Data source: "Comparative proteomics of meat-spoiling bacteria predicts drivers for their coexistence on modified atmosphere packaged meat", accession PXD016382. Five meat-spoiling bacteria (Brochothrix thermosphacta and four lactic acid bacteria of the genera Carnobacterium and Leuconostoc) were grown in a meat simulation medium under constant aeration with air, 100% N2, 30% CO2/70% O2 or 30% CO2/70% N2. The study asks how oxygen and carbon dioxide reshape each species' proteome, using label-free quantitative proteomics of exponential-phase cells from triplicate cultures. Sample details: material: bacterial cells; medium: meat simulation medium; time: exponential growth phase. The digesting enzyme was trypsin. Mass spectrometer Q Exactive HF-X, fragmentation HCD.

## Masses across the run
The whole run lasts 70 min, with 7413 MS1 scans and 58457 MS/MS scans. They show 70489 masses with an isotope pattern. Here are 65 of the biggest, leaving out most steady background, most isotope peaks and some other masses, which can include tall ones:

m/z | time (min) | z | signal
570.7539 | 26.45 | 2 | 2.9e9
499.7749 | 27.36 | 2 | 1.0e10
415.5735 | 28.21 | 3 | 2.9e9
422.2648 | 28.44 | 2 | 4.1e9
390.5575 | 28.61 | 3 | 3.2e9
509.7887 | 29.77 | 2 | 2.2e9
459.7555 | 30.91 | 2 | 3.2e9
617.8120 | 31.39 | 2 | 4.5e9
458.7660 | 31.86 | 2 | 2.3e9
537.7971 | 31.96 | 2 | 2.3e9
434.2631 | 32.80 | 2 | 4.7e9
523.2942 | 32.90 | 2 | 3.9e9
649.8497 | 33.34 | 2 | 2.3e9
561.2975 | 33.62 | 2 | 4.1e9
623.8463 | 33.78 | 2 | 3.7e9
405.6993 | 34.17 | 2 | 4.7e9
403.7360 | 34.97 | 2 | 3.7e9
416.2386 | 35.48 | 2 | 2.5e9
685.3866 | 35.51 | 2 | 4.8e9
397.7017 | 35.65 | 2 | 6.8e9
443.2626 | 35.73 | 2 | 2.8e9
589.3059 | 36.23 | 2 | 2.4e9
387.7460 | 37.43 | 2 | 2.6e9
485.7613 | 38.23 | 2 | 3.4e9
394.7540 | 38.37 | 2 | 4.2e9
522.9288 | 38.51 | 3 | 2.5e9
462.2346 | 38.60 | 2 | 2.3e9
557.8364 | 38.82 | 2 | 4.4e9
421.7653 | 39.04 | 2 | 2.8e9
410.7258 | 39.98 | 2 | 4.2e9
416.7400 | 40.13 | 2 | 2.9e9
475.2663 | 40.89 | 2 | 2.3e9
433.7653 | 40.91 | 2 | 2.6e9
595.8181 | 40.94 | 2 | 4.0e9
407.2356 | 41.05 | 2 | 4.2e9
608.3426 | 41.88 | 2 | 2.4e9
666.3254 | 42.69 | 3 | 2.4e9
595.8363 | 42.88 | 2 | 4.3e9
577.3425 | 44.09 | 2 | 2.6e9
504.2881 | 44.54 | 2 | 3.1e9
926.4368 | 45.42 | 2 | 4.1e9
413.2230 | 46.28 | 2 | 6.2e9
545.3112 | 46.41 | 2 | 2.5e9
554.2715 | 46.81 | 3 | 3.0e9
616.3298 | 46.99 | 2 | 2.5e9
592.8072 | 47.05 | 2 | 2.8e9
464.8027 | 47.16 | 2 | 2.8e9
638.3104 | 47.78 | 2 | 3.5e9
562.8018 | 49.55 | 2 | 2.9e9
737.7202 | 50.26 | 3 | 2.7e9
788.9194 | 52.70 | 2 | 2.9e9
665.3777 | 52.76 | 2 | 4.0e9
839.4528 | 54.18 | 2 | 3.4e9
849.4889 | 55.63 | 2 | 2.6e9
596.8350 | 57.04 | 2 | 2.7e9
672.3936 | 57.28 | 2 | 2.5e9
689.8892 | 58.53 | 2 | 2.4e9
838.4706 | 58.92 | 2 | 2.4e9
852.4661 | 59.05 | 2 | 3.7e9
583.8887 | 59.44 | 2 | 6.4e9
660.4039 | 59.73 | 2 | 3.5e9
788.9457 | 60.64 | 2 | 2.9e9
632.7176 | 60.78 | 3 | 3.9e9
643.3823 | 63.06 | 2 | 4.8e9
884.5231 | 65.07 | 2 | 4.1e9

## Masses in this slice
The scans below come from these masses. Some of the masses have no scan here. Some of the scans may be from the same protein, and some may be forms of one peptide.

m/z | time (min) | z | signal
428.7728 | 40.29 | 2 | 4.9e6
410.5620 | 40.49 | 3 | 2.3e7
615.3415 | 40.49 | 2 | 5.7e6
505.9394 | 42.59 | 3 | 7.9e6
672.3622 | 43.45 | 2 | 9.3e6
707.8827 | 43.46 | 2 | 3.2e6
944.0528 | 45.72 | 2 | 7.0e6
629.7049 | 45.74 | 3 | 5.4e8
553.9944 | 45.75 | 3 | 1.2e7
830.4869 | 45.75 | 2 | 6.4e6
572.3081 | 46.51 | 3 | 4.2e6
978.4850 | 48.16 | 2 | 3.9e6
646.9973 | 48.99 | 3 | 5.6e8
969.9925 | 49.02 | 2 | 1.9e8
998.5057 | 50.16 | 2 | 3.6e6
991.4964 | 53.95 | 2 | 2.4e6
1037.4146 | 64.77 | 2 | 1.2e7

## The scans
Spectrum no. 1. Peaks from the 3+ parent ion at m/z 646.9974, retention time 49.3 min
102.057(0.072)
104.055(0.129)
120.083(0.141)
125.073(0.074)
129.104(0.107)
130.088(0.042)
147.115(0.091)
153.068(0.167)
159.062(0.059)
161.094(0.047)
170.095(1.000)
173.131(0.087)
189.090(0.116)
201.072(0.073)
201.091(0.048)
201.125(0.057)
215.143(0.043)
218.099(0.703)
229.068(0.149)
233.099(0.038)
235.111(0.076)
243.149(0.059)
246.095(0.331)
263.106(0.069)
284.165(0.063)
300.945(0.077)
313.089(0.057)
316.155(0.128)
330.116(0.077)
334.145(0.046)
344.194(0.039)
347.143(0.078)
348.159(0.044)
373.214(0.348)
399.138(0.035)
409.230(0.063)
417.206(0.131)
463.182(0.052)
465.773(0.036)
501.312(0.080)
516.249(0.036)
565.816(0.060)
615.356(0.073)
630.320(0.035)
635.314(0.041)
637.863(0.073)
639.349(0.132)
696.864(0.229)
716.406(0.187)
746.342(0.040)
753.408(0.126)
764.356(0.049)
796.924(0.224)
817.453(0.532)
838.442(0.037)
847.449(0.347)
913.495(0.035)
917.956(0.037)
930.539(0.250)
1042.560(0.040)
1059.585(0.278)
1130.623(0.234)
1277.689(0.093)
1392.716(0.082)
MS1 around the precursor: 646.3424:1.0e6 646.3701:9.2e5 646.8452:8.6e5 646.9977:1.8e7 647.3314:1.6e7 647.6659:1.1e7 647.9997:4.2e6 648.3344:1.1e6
What each peak is:
218.099 a2
817.453 y7
373.214 y3
847.449 y15^2
246.095 b2
1059.585 y9
930.539 y8
1130.623 y10
696.864 y12^2
796.924 y14^2
716.406 y6
229.068 b2-NH3
120.083 immonium F
639.349 y11^2
417.206 internal TSLD
104.055 immonium M
316.155 internal SLD
753.408 y13^2
189.090 internal TS
129.104 y1-H2O
1277.689 y11
147.115 y1
173.131 internal SL-CO
1392.716 y12
501.312 y4
347.143 b3
330.116 b3-NH3
235.111 internal DF-CO
615.356 y5
102.057 immonium E
263.106 internal DF
409.230 y7^2
565.816 y10^2
243.149 internal NK
201.125 internal SL
201.091 internal AE
161.094 internal TS-CO
334.145 internal DFA
348.159 internal FAE
215.143 internal IT
130.088 y1-NH3
1042.560 y9-NH3
233.099 internal MT
838.442 y15-H2O^2
465.773 y8^2
Best match: NMTSLDFAEITTNKPEK (confident, 99%)
From: Large ribosomal subunit protein uL2 (rplB, A0A1D2JV97)

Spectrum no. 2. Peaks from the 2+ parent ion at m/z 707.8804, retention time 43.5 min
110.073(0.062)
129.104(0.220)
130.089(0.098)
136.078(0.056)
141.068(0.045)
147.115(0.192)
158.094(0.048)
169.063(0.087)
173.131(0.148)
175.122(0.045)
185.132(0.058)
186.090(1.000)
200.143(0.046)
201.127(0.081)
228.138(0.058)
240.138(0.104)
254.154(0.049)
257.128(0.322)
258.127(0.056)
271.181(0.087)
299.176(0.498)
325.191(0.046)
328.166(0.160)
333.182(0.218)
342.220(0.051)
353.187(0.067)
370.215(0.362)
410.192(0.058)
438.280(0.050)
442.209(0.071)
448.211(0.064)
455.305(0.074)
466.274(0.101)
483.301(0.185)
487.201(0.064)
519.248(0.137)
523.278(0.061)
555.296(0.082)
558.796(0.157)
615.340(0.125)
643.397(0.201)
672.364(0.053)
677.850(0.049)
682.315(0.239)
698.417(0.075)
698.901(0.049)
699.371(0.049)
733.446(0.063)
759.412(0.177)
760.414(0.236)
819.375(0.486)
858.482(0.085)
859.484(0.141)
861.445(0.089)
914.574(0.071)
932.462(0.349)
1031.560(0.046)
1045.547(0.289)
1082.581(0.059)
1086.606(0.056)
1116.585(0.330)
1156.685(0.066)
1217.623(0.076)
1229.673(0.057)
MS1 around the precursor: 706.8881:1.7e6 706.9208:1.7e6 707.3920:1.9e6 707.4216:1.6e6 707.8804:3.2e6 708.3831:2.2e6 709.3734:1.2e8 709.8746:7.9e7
What each peak is:
186.090 b2
299.176 b3
819.375 y7
370.215 b4
932.462 y8
1116.585 y10
1045.547 y9
682.315 y6
129.104 y1-H2O
333.182 y3
147.115 y1
483.301 b5
558.796 y10^2
519.248 y5
615.340 y11^2
466.274 b5-NH3
130.089 y1-NH3
169.063 b2-NH3
271.181 a3
455.305 a5
353.187 b4-NH3
448.211 y4
487.201 internal HYAD
733.446 b7
110.073 immonium H
523.278 y9^2
1082.581 b10
185.132 internal IA
410.192 y7^2
228.138 internal NI
1229.673 y11
136.078 immonium Y
672.364 y12^2
342.220 a4
699.371 precursor-NH3^2
158.094 a2
200.143 internal NI-CO
Best match: ANIALIHYADGEK (confident, 99%)
From: Large ribosomal subunit protein uL2 (rplB, A0A1D2JV97)

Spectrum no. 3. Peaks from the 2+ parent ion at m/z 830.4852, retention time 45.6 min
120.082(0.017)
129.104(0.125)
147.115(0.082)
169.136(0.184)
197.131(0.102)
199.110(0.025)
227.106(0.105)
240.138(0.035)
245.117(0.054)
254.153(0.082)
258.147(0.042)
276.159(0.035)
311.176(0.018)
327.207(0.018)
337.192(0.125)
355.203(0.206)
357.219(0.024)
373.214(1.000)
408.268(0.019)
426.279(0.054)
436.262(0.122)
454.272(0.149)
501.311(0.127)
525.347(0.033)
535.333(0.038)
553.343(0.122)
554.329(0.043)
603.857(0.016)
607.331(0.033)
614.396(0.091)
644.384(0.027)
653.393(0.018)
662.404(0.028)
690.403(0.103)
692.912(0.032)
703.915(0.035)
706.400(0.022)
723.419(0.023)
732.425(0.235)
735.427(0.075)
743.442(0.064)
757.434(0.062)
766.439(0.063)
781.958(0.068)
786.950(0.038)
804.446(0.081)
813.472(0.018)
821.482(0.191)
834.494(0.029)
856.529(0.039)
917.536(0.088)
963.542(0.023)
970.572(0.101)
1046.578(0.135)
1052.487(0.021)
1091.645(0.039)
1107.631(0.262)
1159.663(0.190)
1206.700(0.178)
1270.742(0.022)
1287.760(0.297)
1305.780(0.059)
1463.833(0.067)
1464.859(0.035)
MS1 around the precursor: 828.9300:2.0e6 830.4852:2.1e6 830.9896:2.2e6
What each peak is:
373.214 y3
1287.760 b12
1107.631 y9
732.425 y13^2
355.203 b4
821.482 precursor-H2O^2
1159.663 b11
169.136 a2
1206.700 y10
454.272 b5
1046.578 b10
501.311 y4
129.104 y1-H2O
337.192 b4-H2O
553.343 b6
436.262 b5-H2O
227.106 internal PE
690.403 b7
197.131 b2
970.572 y8
614.396 y5
917.536 b9
147.115 y1
254.153 b3
804.446 b8
781.958 y14^2
1463.833 y13
743.442 y6
757.434 b14^2
1305.780 y11
426.279 a5
258.147 y2-H2O
856.529 y7
535.333 b6-H2O
703.915 y12^2
276.159 y2
525.347 a6
692.912 b13^2
662.404 a7
644.384 b12^2
199.110 internal PE-CO
357.219 internal VGTV
723.419 y13-H2O^2
1270.742 b12-NH3
653.393 y11^2
327.207 a4
603.857 y10^2
Best match: PVGTVVHNIELKPEK (confident, 99%)
From: Large ribosomal subunit protein uL2 (rplB, A0A1D2JV97)

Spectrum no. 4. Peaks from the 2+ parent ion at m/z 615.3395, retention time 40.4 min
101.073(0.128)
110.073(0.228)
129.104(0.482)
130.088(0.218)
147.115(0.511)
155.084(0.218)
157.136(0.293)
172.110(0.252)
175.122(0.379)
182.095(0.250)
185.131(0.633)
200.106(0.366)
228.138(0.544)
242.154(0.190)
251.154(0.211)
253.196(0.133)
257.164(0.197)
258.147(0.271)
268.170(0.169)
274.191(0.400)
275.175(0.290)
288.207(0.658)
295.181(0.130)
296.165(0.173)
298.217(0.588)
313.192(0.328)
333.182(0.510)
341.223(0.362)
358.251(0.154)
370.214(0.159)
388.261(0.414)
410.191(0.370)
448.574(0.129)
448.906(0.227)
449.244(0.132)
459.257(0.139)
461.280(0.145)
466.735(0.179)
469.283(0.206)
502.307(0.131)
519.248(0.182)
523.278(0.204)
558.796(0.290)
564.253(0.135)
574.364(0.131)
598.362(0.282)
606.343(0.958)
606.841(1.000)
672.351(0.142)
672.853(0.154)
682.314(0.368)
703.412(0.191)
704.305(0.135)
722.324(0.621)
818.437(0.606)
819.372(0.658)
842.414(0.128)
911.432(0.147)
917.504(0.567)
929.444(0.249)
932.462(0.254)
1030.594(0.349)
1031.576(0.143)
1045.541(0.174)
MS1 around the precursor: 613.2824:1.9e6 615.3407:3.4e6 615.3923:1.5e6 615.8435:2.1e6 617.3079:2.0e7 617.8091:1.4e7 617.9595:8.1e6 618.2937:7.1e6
Against scan 2, the neutral mass is about 185.08 Da lighter. Recurring here: scan 2's y5, y6, y7, y7^2, y8, y9, y9^2 and y10^2. Moved by the same mass: scan 2's b4 to 185.131 (b2 here), b5 to 298.217 (b3 here).
What each peak is:
819.372 y7
185.131 b2
298.217 b3
147.115 y1
333.182 y3
129.104 y1-H2O
410.191 y7^2
682.314 y6
157.136 a2
558.796 y10^2
258.147 y2-H2O
932.462 y8
110.073 immonium H
130.088 y1-NH3
523.278 y9^2
519.248 y5
466.735 y8^2
1045.541 y9
Best match: IALIHYADGEK (confident, 99%)
From: Large ribosomal subunit protein uL2 (rplB, A0A1D2JV97)

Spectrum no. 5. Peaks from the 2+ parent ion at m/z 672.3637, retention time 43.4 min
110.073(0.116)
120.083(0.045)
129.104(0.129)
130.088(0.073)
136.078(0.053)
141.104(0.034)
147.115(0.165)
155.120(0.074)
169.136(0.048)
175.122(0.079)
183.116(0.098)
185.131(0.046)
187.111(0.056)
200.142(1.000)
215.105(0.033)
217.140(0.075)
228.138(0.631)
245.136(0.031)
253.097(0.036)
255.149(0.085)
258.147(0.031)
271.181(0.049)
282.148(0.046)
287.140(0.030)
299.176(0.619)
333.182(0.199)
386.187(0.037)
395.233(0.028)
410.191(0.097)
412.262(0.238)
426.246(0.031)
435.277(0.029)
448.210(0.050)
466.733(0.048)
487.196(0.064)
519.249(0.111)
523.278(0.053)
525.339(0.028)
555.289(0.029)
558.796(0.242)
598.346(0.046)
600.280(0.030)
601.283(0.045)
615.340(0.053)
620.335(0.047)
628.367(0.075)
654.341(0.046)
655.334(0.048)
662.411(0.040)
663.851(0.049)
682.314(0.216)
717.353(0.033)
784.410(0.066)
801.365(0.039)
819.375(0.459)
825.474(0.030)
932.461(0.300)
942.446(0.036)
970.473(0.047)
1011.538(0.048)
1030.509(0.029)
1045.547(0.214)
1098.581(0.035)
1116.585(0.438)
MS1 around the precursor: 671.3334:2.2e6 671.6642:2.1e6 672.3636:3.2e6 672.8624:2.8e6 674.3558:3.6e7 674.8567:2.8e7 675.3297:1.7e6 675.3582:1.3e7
Against scan 2, the neutral mass is about 71.03 Da lighter. The two peak together, so the shorter may have broken off the longer in the ion source. Shared peaks include that scan's y7, y7^2, y8, y9, y9^2, y10, y10^2 and y11^2. Shifted by that mass: scan 2's b3 to 228.138 (b2 here), b4 to 299.176 (b3 here), b5 to 412.262 (b4 here), b7 to 662.411 (b6 here), b10 to 1011.538 (b9 here).
What each peak is:
200.142 a2
228.138 b2
299.176 b3
819.375 y7
1116.585 y10
932.461 y8
558.796 y10^2
412.262 b4
682.314 y6
1045.547 y9
333.182 y3
147.115 y1
129.104 y1-H2O
110.073 immonium H
519.249 y5
410.191 y7^2
130.088 y1-NH3
523.278 y9^2
615.340 y11^2
136.078 immonium Y
448.210 y4
663.851 precursor-NH3^2
271.181 a3
466.733 y8^2
1011.538 b9
185.131 internal IA
282.148 b3-NH3
662.411 b6
801.365 y7-H2O
1098.581 y10-H2O
258.147 y2-H2O
825.474 b7
435.277 internal ALIH
395.233 b4-NH3
Best match: NIALIHYADGEK (confident, 99%)
From: Large ribosomal subunit protein uL2 (rplB, A0A1D2JV97)

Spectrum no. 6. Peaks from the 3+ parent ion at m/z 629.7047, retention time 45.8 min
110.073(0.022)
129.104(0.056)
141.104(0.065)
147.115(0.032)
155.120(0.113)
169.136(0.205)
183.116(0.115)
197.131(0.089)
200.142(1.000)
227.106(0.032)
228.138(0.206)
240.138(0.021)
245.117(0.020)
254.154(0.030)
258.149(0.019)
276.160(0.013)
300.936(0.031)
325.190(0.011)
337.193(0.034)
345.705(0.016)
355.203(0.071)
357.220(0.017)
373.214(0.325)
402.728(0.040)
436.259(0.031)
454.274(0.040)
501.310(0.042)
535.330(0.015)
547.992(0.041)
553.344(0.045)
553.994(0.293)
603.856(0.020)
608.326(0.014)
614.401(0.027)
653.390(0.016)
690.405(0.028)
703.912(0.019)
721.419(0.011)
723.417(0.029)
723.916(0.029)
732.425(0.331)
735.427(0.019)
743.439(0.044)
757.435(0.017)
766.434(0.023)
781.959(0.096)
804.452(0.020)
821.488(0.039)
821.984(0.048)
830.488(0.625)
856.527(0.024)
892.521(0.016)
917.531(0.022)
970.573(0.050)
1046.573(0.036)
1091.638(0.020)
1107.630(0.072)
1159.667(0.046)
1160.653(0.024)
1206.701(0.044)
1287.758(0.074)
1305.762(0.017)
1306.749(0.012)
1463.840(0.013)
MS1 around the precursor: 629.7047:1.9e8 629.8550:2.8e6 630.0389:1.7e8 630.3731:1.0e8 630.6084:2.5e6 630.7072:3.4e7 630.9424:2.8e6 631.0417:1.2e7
Compared with scan 3, this peptide measures about 227.14 Da heavier. The two peak together, so the shorter may have broken off the longer in the ion source. The peaks in common include scan 3's y10, y10^2, y11, y11^2, y12^2, y13, y13^2 and y14^2. Shifted by that mass: that scan's b7 to 917.531 (b9 here).
What each peak is:
200.142 a2
830.488 y15^2
732.425 y13^2
373.214 y3
553.994 y15^3
228.138 b2
169.136 internal PV-CO
781.959 y14^2
197.131 internal PV
1287.758 y11-H2O
1107.630 y9
355.203 y3-H2O
129.104 y1-H2O
970.573 y8
821.984 y15-H2O^2 M+1
553.344 internal PVGTVV
1206.701 y10
743.439 y6
501.310 y4
454.274 internal PVGTV
821.488 y15-H2O^2
227.106 internal PE
147.115 y1
254.154 internal PVG
723.916 y13-NH3^2
723.417 y13-H2O^2
614.401 y5
856.527 y7
110.073 immonium H
917.531 b9
603.856 y10^2
703.912 y12^2
258.149 y2-H2O
1305.762 y11
357.220 internal VGTV
653.390 y11^2
276.160 y2
1463.840 y13
325.190 b3
Best match: NIPVGTVVHNIELKPEK (confident, 99%)
From: Large ribosomal subunit protein uL2 (rplB, A0A1D2JV97)

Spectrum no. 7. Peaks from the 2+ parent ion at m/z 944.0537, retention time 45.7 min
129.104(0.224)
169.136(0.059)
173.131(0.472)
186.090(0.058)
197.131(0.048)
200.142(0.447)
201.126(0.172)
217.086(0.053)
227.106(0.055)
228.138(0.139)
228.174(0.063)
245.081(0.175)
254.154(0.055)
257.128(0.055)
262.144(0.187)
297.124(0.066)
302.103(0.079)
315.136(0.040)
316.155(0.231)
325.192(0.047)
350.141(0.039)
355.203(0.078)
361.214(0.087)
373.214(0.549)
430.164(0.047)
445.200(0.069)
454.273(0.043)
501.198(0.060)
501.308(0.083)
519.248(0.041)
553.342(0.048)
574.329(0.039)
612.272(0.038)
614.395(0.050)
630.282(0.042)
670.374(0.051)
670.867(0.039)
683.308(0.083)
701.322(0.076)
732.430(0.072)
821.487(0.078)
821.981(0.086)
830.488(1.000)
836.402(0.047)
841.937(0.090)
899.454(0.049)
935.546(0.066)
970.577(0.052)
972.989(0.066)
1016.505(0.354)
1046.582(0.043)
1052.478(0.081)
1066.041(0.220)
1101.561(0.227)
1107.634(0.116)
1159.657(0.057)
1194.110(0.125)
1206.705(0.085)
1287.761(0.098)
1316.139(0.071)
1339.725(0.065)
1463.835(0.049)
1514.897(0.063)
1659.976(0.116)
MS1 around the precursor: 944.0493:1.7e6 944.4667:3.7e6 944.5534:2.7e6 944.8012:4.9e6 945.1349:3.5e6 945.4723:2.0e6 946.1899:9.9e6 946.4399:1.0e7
The same neutral mass as scan 6, at another charge and at about the same time. Recurring here: that scan's y4, y5, y8, y9, y10, y13, y13^2 and y15^2.
What each peak is:
830.488 y15^2
373.214 y3
200.142 a2
129.104 y1-H2O
228.138 b2
1659.976 y15
1107.634 y9
1287.761 y11-H2O
821.981 y15-NH3^2
1206.705 y10
501.308 y4
355.203 y3-H2O
821.487 y15-H2O^2
732.430 y13^2
935.546 precursor-NH3^2
1514.897 b14
254.154 internal PVG
970.577 y8
614.395 y5
1463.835 y13
553.342 internal PVGTVV
325.192 b3
454.273 internal PVGTV
Best match: NIPVGTVVHNIELKPEK (confident, 99%)
From: Large ribosomal subunit protein uL2 (rplB, A0A1D2JV97)

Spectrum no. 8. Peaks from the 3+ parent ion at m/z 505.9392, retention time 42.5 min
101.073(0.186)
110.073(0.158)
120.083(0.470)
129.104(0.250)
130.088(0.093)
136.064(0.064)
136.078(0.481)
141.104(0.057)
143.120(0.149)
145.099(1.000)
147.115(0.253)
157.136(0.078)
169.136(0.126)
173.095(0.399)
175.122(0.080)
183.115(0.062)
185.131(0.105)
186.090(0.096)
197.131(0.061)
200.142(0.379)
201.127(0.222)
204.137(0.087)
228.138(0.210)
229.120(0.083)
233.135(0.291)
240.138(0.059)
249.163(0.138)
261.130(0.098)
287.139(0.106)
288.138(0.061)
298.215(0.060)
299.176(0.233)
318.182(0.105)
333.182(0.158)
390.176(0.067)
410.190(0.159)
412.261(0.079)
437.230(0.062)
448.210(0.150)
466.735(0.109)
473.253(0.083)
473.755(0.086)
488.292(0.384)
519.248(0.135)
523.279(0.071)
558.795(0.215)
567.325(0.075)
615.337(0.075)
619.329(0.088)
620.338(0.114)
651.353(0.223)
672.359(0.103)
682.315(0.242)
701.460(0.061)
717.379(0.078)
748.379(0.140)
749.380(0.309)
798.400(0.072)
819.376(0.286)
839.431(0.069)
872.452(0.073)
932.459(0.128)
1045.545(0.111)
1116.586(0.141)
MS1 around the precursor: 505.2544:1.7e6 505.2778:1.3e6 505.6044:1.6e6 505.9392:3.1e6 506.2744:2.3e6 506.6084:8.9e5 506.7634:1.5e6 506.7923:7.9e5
Relative to scan 2, the neutral mass is about 101.05 Da heavier. Recurring here: that scan's y7^2, y8, y9, y9^2, y10, y10^2, y11^2 and y12^2. Moved by the same mass: that scan's b2 to 287.139 (b3 here).
What each peak is:
145.099 a2
136.078 immonium Y
173.095 b2
200.142 internal NI-CO
819.376 y7
147.115 y1
129.104 y1-H2O
682.315 y6
299.176 internal ANI
558.795 y10^2
228.138 internal NI
410.190 y7^2
333.182 y3
110.073 immonium H
448.210 y4
1116.586 y10
519.248 y5
932.459 y8
1045.545 y9
466.735 y8^2
287.139 b3
185.131 internal IA
672.359 y12^2
186.090 internal AN
130.088 y1-NH3
412.261 internal NIAL
157.136 internal IA-CO
567.325 b6-NH3
615.337 y11^2
523.279 y9^2
298.215 internal IAL
Best match: TANIALIHYADGEK (confident, 99%)
From: Large ribosomal subunit protein uL2 (rplB, A0A1D2JV97)

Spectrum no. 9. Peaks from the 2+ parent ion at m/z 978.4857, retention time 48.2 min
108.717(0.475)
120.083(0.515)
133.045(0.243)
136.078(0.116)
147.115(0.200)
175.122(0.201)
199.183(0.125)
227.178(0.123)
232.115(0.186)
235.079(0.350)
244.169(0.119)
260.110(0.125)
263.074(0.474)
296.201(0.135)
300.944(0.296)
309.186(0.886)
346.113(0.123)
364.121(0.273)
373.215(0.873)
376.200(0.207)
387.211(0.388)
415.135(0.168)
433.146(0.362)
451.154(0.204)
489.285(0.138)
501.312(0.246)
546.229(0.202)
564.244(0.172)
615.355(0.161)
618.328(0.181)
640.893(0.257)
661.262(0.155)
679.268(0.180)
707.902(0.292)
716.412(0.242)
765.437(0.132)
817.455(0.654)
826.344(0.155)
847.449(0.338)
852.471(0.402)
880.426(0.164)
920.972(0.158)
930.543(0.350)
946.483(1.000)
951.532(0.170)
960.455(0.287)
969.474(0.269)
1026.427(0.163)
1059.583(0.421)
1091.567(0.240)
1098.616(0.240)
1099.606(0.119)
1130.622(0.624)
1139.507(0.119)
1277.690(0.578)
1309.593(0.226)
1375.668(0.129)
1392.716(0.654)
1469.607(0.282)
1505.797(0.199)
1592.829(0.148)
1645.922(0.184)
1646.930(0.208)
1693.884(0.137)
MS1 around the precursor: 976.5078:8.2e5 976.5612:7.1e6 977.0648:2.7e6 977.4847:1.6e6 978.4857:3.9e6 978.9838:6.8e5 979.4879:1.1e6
Relative to scan 1, this peptide measures about 16.99 Da heavier. The peaks in common include scan 1's y6, y7, y8, y9, y10, y11, y12 and y15^2. Moved by the same mass: scan 1's b2 to 263.074, b3 to 364.121.
What each peak is:
946.483 precursor-CH4SO^2
373.215 y3
817.455 y7
1392.716 y12
1130.622 y10
1277.690 y11
120.083 immonium F
263.074 b2
1059.583 y9
433.146 b4-H2O
235.079 a2
930.543 y8
847.449 y15^2
364.121 b3
969.474 precursor-H2O^2
501.312 y4
716.412 y6
451.154 b4
546.229 b5-H2O
147.115 y1
1505.797 y13
679.268 b6
564.244 b5
1026.427 b9
615.355 y5
920.972 y16^2
826.344 b7
661.262 b6-H2O
1592.829 y14
1693.884 y15
346.113 b3-H2O
1139.507 b10
Best match: N(deam)M(ox)TSLDFAEITTNKPEK (confident, 99%)
From: Large ribosomal subunit protein uL2 (rplB, A0A1D2JV97)

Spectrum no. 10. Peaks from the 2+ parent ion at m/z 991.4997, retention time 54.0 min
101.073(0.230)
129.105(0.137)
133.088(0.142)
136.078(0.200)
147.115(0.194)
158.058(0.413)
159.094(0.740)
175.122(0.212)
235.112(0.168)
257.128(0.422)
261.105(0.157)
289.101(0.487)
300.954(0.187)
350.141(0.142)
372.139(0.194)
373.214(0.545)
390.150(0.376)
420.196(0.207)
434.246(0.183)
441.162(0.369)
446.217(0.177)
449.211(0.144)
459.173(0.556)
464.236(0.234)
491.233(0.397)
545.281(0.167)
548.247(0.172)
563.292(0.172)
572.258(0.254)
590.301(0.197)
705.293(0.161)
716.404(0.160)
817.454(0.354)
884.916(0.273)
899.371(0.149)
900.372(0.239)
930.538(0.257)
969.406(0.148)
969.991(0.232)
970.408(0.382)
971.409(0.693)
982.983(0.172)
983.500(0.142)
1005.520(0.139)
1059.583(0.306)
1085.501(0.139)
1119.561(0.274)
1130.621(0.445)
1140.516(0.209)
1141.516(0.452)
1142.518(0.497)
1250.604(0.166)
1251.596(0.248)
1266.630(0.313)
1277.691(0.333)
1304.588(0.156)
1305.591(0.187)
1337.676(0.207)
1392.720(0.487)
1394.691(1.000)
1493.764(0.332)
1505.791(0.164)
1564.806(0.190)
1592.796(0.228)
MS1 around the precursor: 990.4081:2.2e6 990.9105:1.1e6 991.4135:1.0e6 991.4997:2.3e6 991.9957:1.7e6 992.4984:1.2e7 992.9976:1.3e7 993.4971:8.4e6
Compared with scan 1, the neutral mass is about 43.01 Da heavier. The peaks in common include that scan's y3, y6, y7, y8, y9, y10, y11 and y12. Moved by the same mass: that scan's b2 to 289.101, b3 to 390.150.
What each peak is:
459.173 b4-H2O
373.214 y3
289.101 b2
1392.720 y12
1130.621 y10
158.058 b1
390.150 b3
817.454 y7
1277.691 y11
1059.583 y9
930.538 y8
572.258 b5-H2O
147.115 y1
372.139 b3-H2O
982.983 precursor-NH3^2
705.293 b6
716.404 y6
261.105 a2
129.105 y1-H2O
Best match: (carb)-NMTSLDFAEITTNKPEK (fairly confident, 90%)
From: Large ribosomal subunit protein uL2 (rplB, A0A1D2JV97)

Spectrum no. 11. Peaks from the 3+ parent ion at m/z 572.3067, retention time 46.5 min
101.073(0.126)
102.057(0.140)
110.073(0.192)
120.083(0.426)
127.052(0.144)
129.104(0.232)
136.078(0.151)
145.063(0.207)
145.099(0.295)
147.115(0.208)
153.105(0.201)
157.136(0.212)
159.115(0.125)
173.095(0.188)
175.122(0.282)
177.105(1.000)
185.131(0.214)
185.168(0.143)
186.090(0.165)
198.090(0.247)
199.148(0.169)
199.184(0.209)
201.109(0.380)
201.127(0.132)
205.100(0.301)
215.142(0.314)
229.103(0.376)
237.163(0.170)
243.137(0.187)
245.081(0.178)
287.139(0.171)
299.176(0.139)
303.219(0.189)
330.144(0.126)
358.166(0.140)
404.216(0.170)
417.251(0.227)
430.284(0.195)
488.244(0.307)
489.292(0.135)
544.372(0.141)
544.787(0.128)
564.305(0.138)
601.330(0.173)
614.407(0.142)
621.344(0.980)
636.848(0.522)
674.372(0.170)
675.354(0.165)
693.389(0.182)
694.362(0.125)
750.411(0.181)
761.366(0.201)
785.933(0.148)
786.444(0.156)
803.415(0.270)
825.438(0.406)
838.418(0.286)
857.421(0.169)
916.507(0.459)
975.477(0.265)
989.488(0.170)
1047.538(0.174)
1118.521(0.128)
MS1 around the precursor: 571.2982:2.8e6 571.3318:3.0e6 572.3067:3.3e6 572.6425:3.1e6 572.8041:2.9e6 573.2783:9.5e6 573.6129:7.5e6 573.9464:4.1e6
What each peak is:
636.848 y11^2
488.244 y8^2
838.418 y7
175.122 y1
975.477 y8
198.090 b2-H2O
145.063 b1
110.073 immonium H
303.219 y2
693.389 y12^2
750.411 y13^2
601.330 y10^2
675.354 y6
136.078 immonium Y
785.933 y14^2
102.057 immonium E
299.176 internal ANI
544.787 y9^2
330.144 b3
Best match: (carb)-TANIALIHYADGEKR (fairly confident, 85%)
From: Large ribosomal subunit protein uL2 (rplB, A0A1D2JV97)

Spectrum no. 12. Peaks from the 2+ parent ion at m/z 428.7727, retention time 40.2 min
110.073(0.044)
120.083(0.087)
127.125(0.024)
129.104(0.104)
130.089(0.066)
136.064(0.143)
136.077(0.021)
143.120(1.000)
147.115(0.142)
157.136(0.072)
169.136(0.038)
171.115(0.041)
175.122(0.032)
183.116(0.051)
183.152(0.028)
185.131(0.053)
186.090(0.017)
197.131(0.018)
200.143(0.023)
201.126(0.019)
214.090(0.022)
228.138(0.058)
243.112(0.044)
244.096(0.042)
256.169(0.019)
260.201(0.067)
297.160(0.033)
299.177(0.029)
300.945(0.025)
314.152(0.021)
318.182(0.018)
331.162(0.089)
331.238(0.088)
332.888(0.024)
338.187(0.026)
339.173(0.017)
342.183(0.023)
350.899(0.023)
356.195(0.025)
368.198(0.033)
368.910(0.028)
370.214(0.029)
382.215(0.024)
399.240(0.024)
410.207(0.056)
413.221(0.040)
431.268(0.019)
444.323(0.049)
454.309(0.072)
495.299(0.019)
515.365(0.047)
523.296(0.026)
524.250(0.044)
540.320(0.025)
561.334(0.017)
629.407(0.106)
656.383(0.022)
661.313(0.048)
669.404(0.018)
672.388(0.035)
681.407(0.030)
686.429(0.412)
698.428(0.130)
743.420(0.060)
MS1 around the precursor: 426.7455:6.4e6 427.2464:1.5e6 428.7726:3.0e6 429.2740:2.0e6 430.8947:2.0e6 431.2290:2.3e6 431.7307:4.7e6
What each peak is:
143.120 a1
686.429 y7
147.115 y1
629.407 y6
129.104 y1-H2O
331.238 y3
157.136 internal AL-CO
260.201 y2
130.089 y1-NH3
228.138 b2
185.131 internal AL
444.323 y4
515.365 y5
243.112 internal GNA
171.115 b1
413.221 b4
299.177 internal NAL
370.214 internal NALA
356.195 internal GNAL
342.183 b3
200.143 a2
256.169 internal ALA
669.404 y7-NH3
186.090 internal NA
Best match: (cam)-IGNALALK (fairly confident, 85%)
From: Large ribosomal subunit protein uL2 (rplB, A0A1D2JV97)

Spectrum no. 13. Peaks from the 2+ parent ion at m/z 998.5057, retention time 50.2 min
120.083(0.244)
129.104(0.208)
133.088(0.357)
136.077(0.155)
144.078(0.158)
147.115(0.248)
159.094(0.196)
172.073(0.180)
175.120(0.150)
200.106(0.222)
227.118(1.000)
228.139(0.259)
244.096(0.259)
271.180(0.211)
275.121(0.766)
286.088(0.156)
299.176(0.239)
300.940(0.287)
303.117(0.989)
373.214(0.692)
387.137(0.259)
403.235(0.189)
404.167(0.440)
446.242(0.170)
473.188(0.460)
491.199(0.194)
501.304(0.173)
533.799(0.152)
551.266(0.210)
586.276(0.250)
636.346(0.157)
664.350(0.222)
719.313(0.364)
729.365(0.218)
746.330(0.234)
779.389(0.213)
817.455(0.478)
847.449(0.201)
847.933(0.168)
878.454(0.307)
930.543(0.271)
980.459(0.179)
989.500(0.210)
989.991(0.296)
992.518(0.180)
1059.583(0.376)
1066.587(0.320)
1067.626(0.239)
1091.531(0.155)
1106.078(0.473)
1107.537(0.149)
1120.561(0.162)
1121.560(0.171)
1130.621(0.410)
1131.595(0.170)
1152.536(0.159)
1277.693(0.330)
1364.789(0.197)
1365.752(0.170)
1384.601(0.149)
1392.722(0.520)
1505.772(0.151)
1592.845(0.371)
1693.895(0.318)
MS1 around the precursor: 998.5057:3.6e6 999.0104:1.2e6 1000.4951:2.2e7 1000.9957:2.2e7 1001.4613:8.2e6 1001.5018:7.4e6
Compared with scan 1, this peptide measures about 57.03 Da heavier. Recurring here: that scan's y3, y7, y8, y9, y10, y11, y12 and y15^2. Shifted by that mass: scan 1's b2 to 303.117, b3 to 404.167.
What each peak is:
303.117 b2
275.121 a2
373.214 y3
1392.722 y12
817.455 y7
473.188 b4-H2O
404.167 b3
1130.621 y10
1059.583 y9
1592.845 y14
719.313 b6
1277.693 y11
1693.895 y15
989.991 precursor-NH3^2
930.543 y8
387.137 b3-NH3
586.276 b5-H2O
147.115 y1
120.083 immonium F
989.500 precursor-H2O^2
129.104 y1-H2O
847.449 y15^2
491.199 b4
172.073 b1
144.078 a1
286.088 b2-NH3
Best match: (cam)-NMTSLDFAEITTNKPEK (fairly confident, 90%)
From: Large ribosomal subunit protein uL2 (rplB, A0A1D2JV97)

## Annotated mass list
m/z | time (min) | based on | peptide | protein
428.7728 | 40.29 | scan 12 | (cam)-IGNALALK | rplB
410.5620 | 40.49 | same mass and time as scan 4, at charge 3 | IALIHYADGEK | rplB
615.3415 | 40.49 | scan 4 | IALIHYADGEK | rplB
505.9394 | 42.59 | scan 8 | TANIALIHYADGEK | rplB
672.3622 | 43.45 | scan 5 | NIALIHYADGEK | rplB
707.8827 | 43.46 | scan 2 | ANIALIHYADGEK | rplB
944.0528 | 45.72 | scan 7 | NIPVGTVVHNIELKPEK | rplB
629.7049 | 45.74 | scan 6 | NIPVGTVVHNIELKPEK | rplB
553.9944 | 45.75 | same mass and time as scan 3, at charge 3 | PVGTVVHNIELKPEK | rplB
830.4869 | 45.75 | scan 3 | PVGTVVHNIELKPEK | rplB
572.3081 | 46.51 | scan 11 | (carb)-TANIALIHYADGEKR | rplB
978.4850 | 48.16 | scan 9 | N(deam)M(ox)TSLDFAEITTNKPEK | rplB
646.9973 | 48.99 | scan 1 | NMTSLDFAEITTNKPEK | rplB
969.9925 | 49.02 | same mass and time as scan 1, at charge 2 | NMTSLDFAEITTNKPEK | rplB
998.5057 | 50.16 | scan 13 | (cam)-NMTSLDFAEITTNKPEK | rplB
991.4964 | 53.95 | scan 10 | (carb)-NMTSLDFAEITTNKPEK | rplB
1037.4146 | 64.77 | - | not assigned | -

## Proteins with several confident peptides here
- Scans 1, 2, 3, 4, 5, 6, 7, 8, 9, 10, 11, 12 and 13: 9 peptides of Large ribosomal subunit protein uL2 (rplB, A0A1D2JV97). These scans cover residues 15-31, 88-102 and 126-150 of its 277 residues.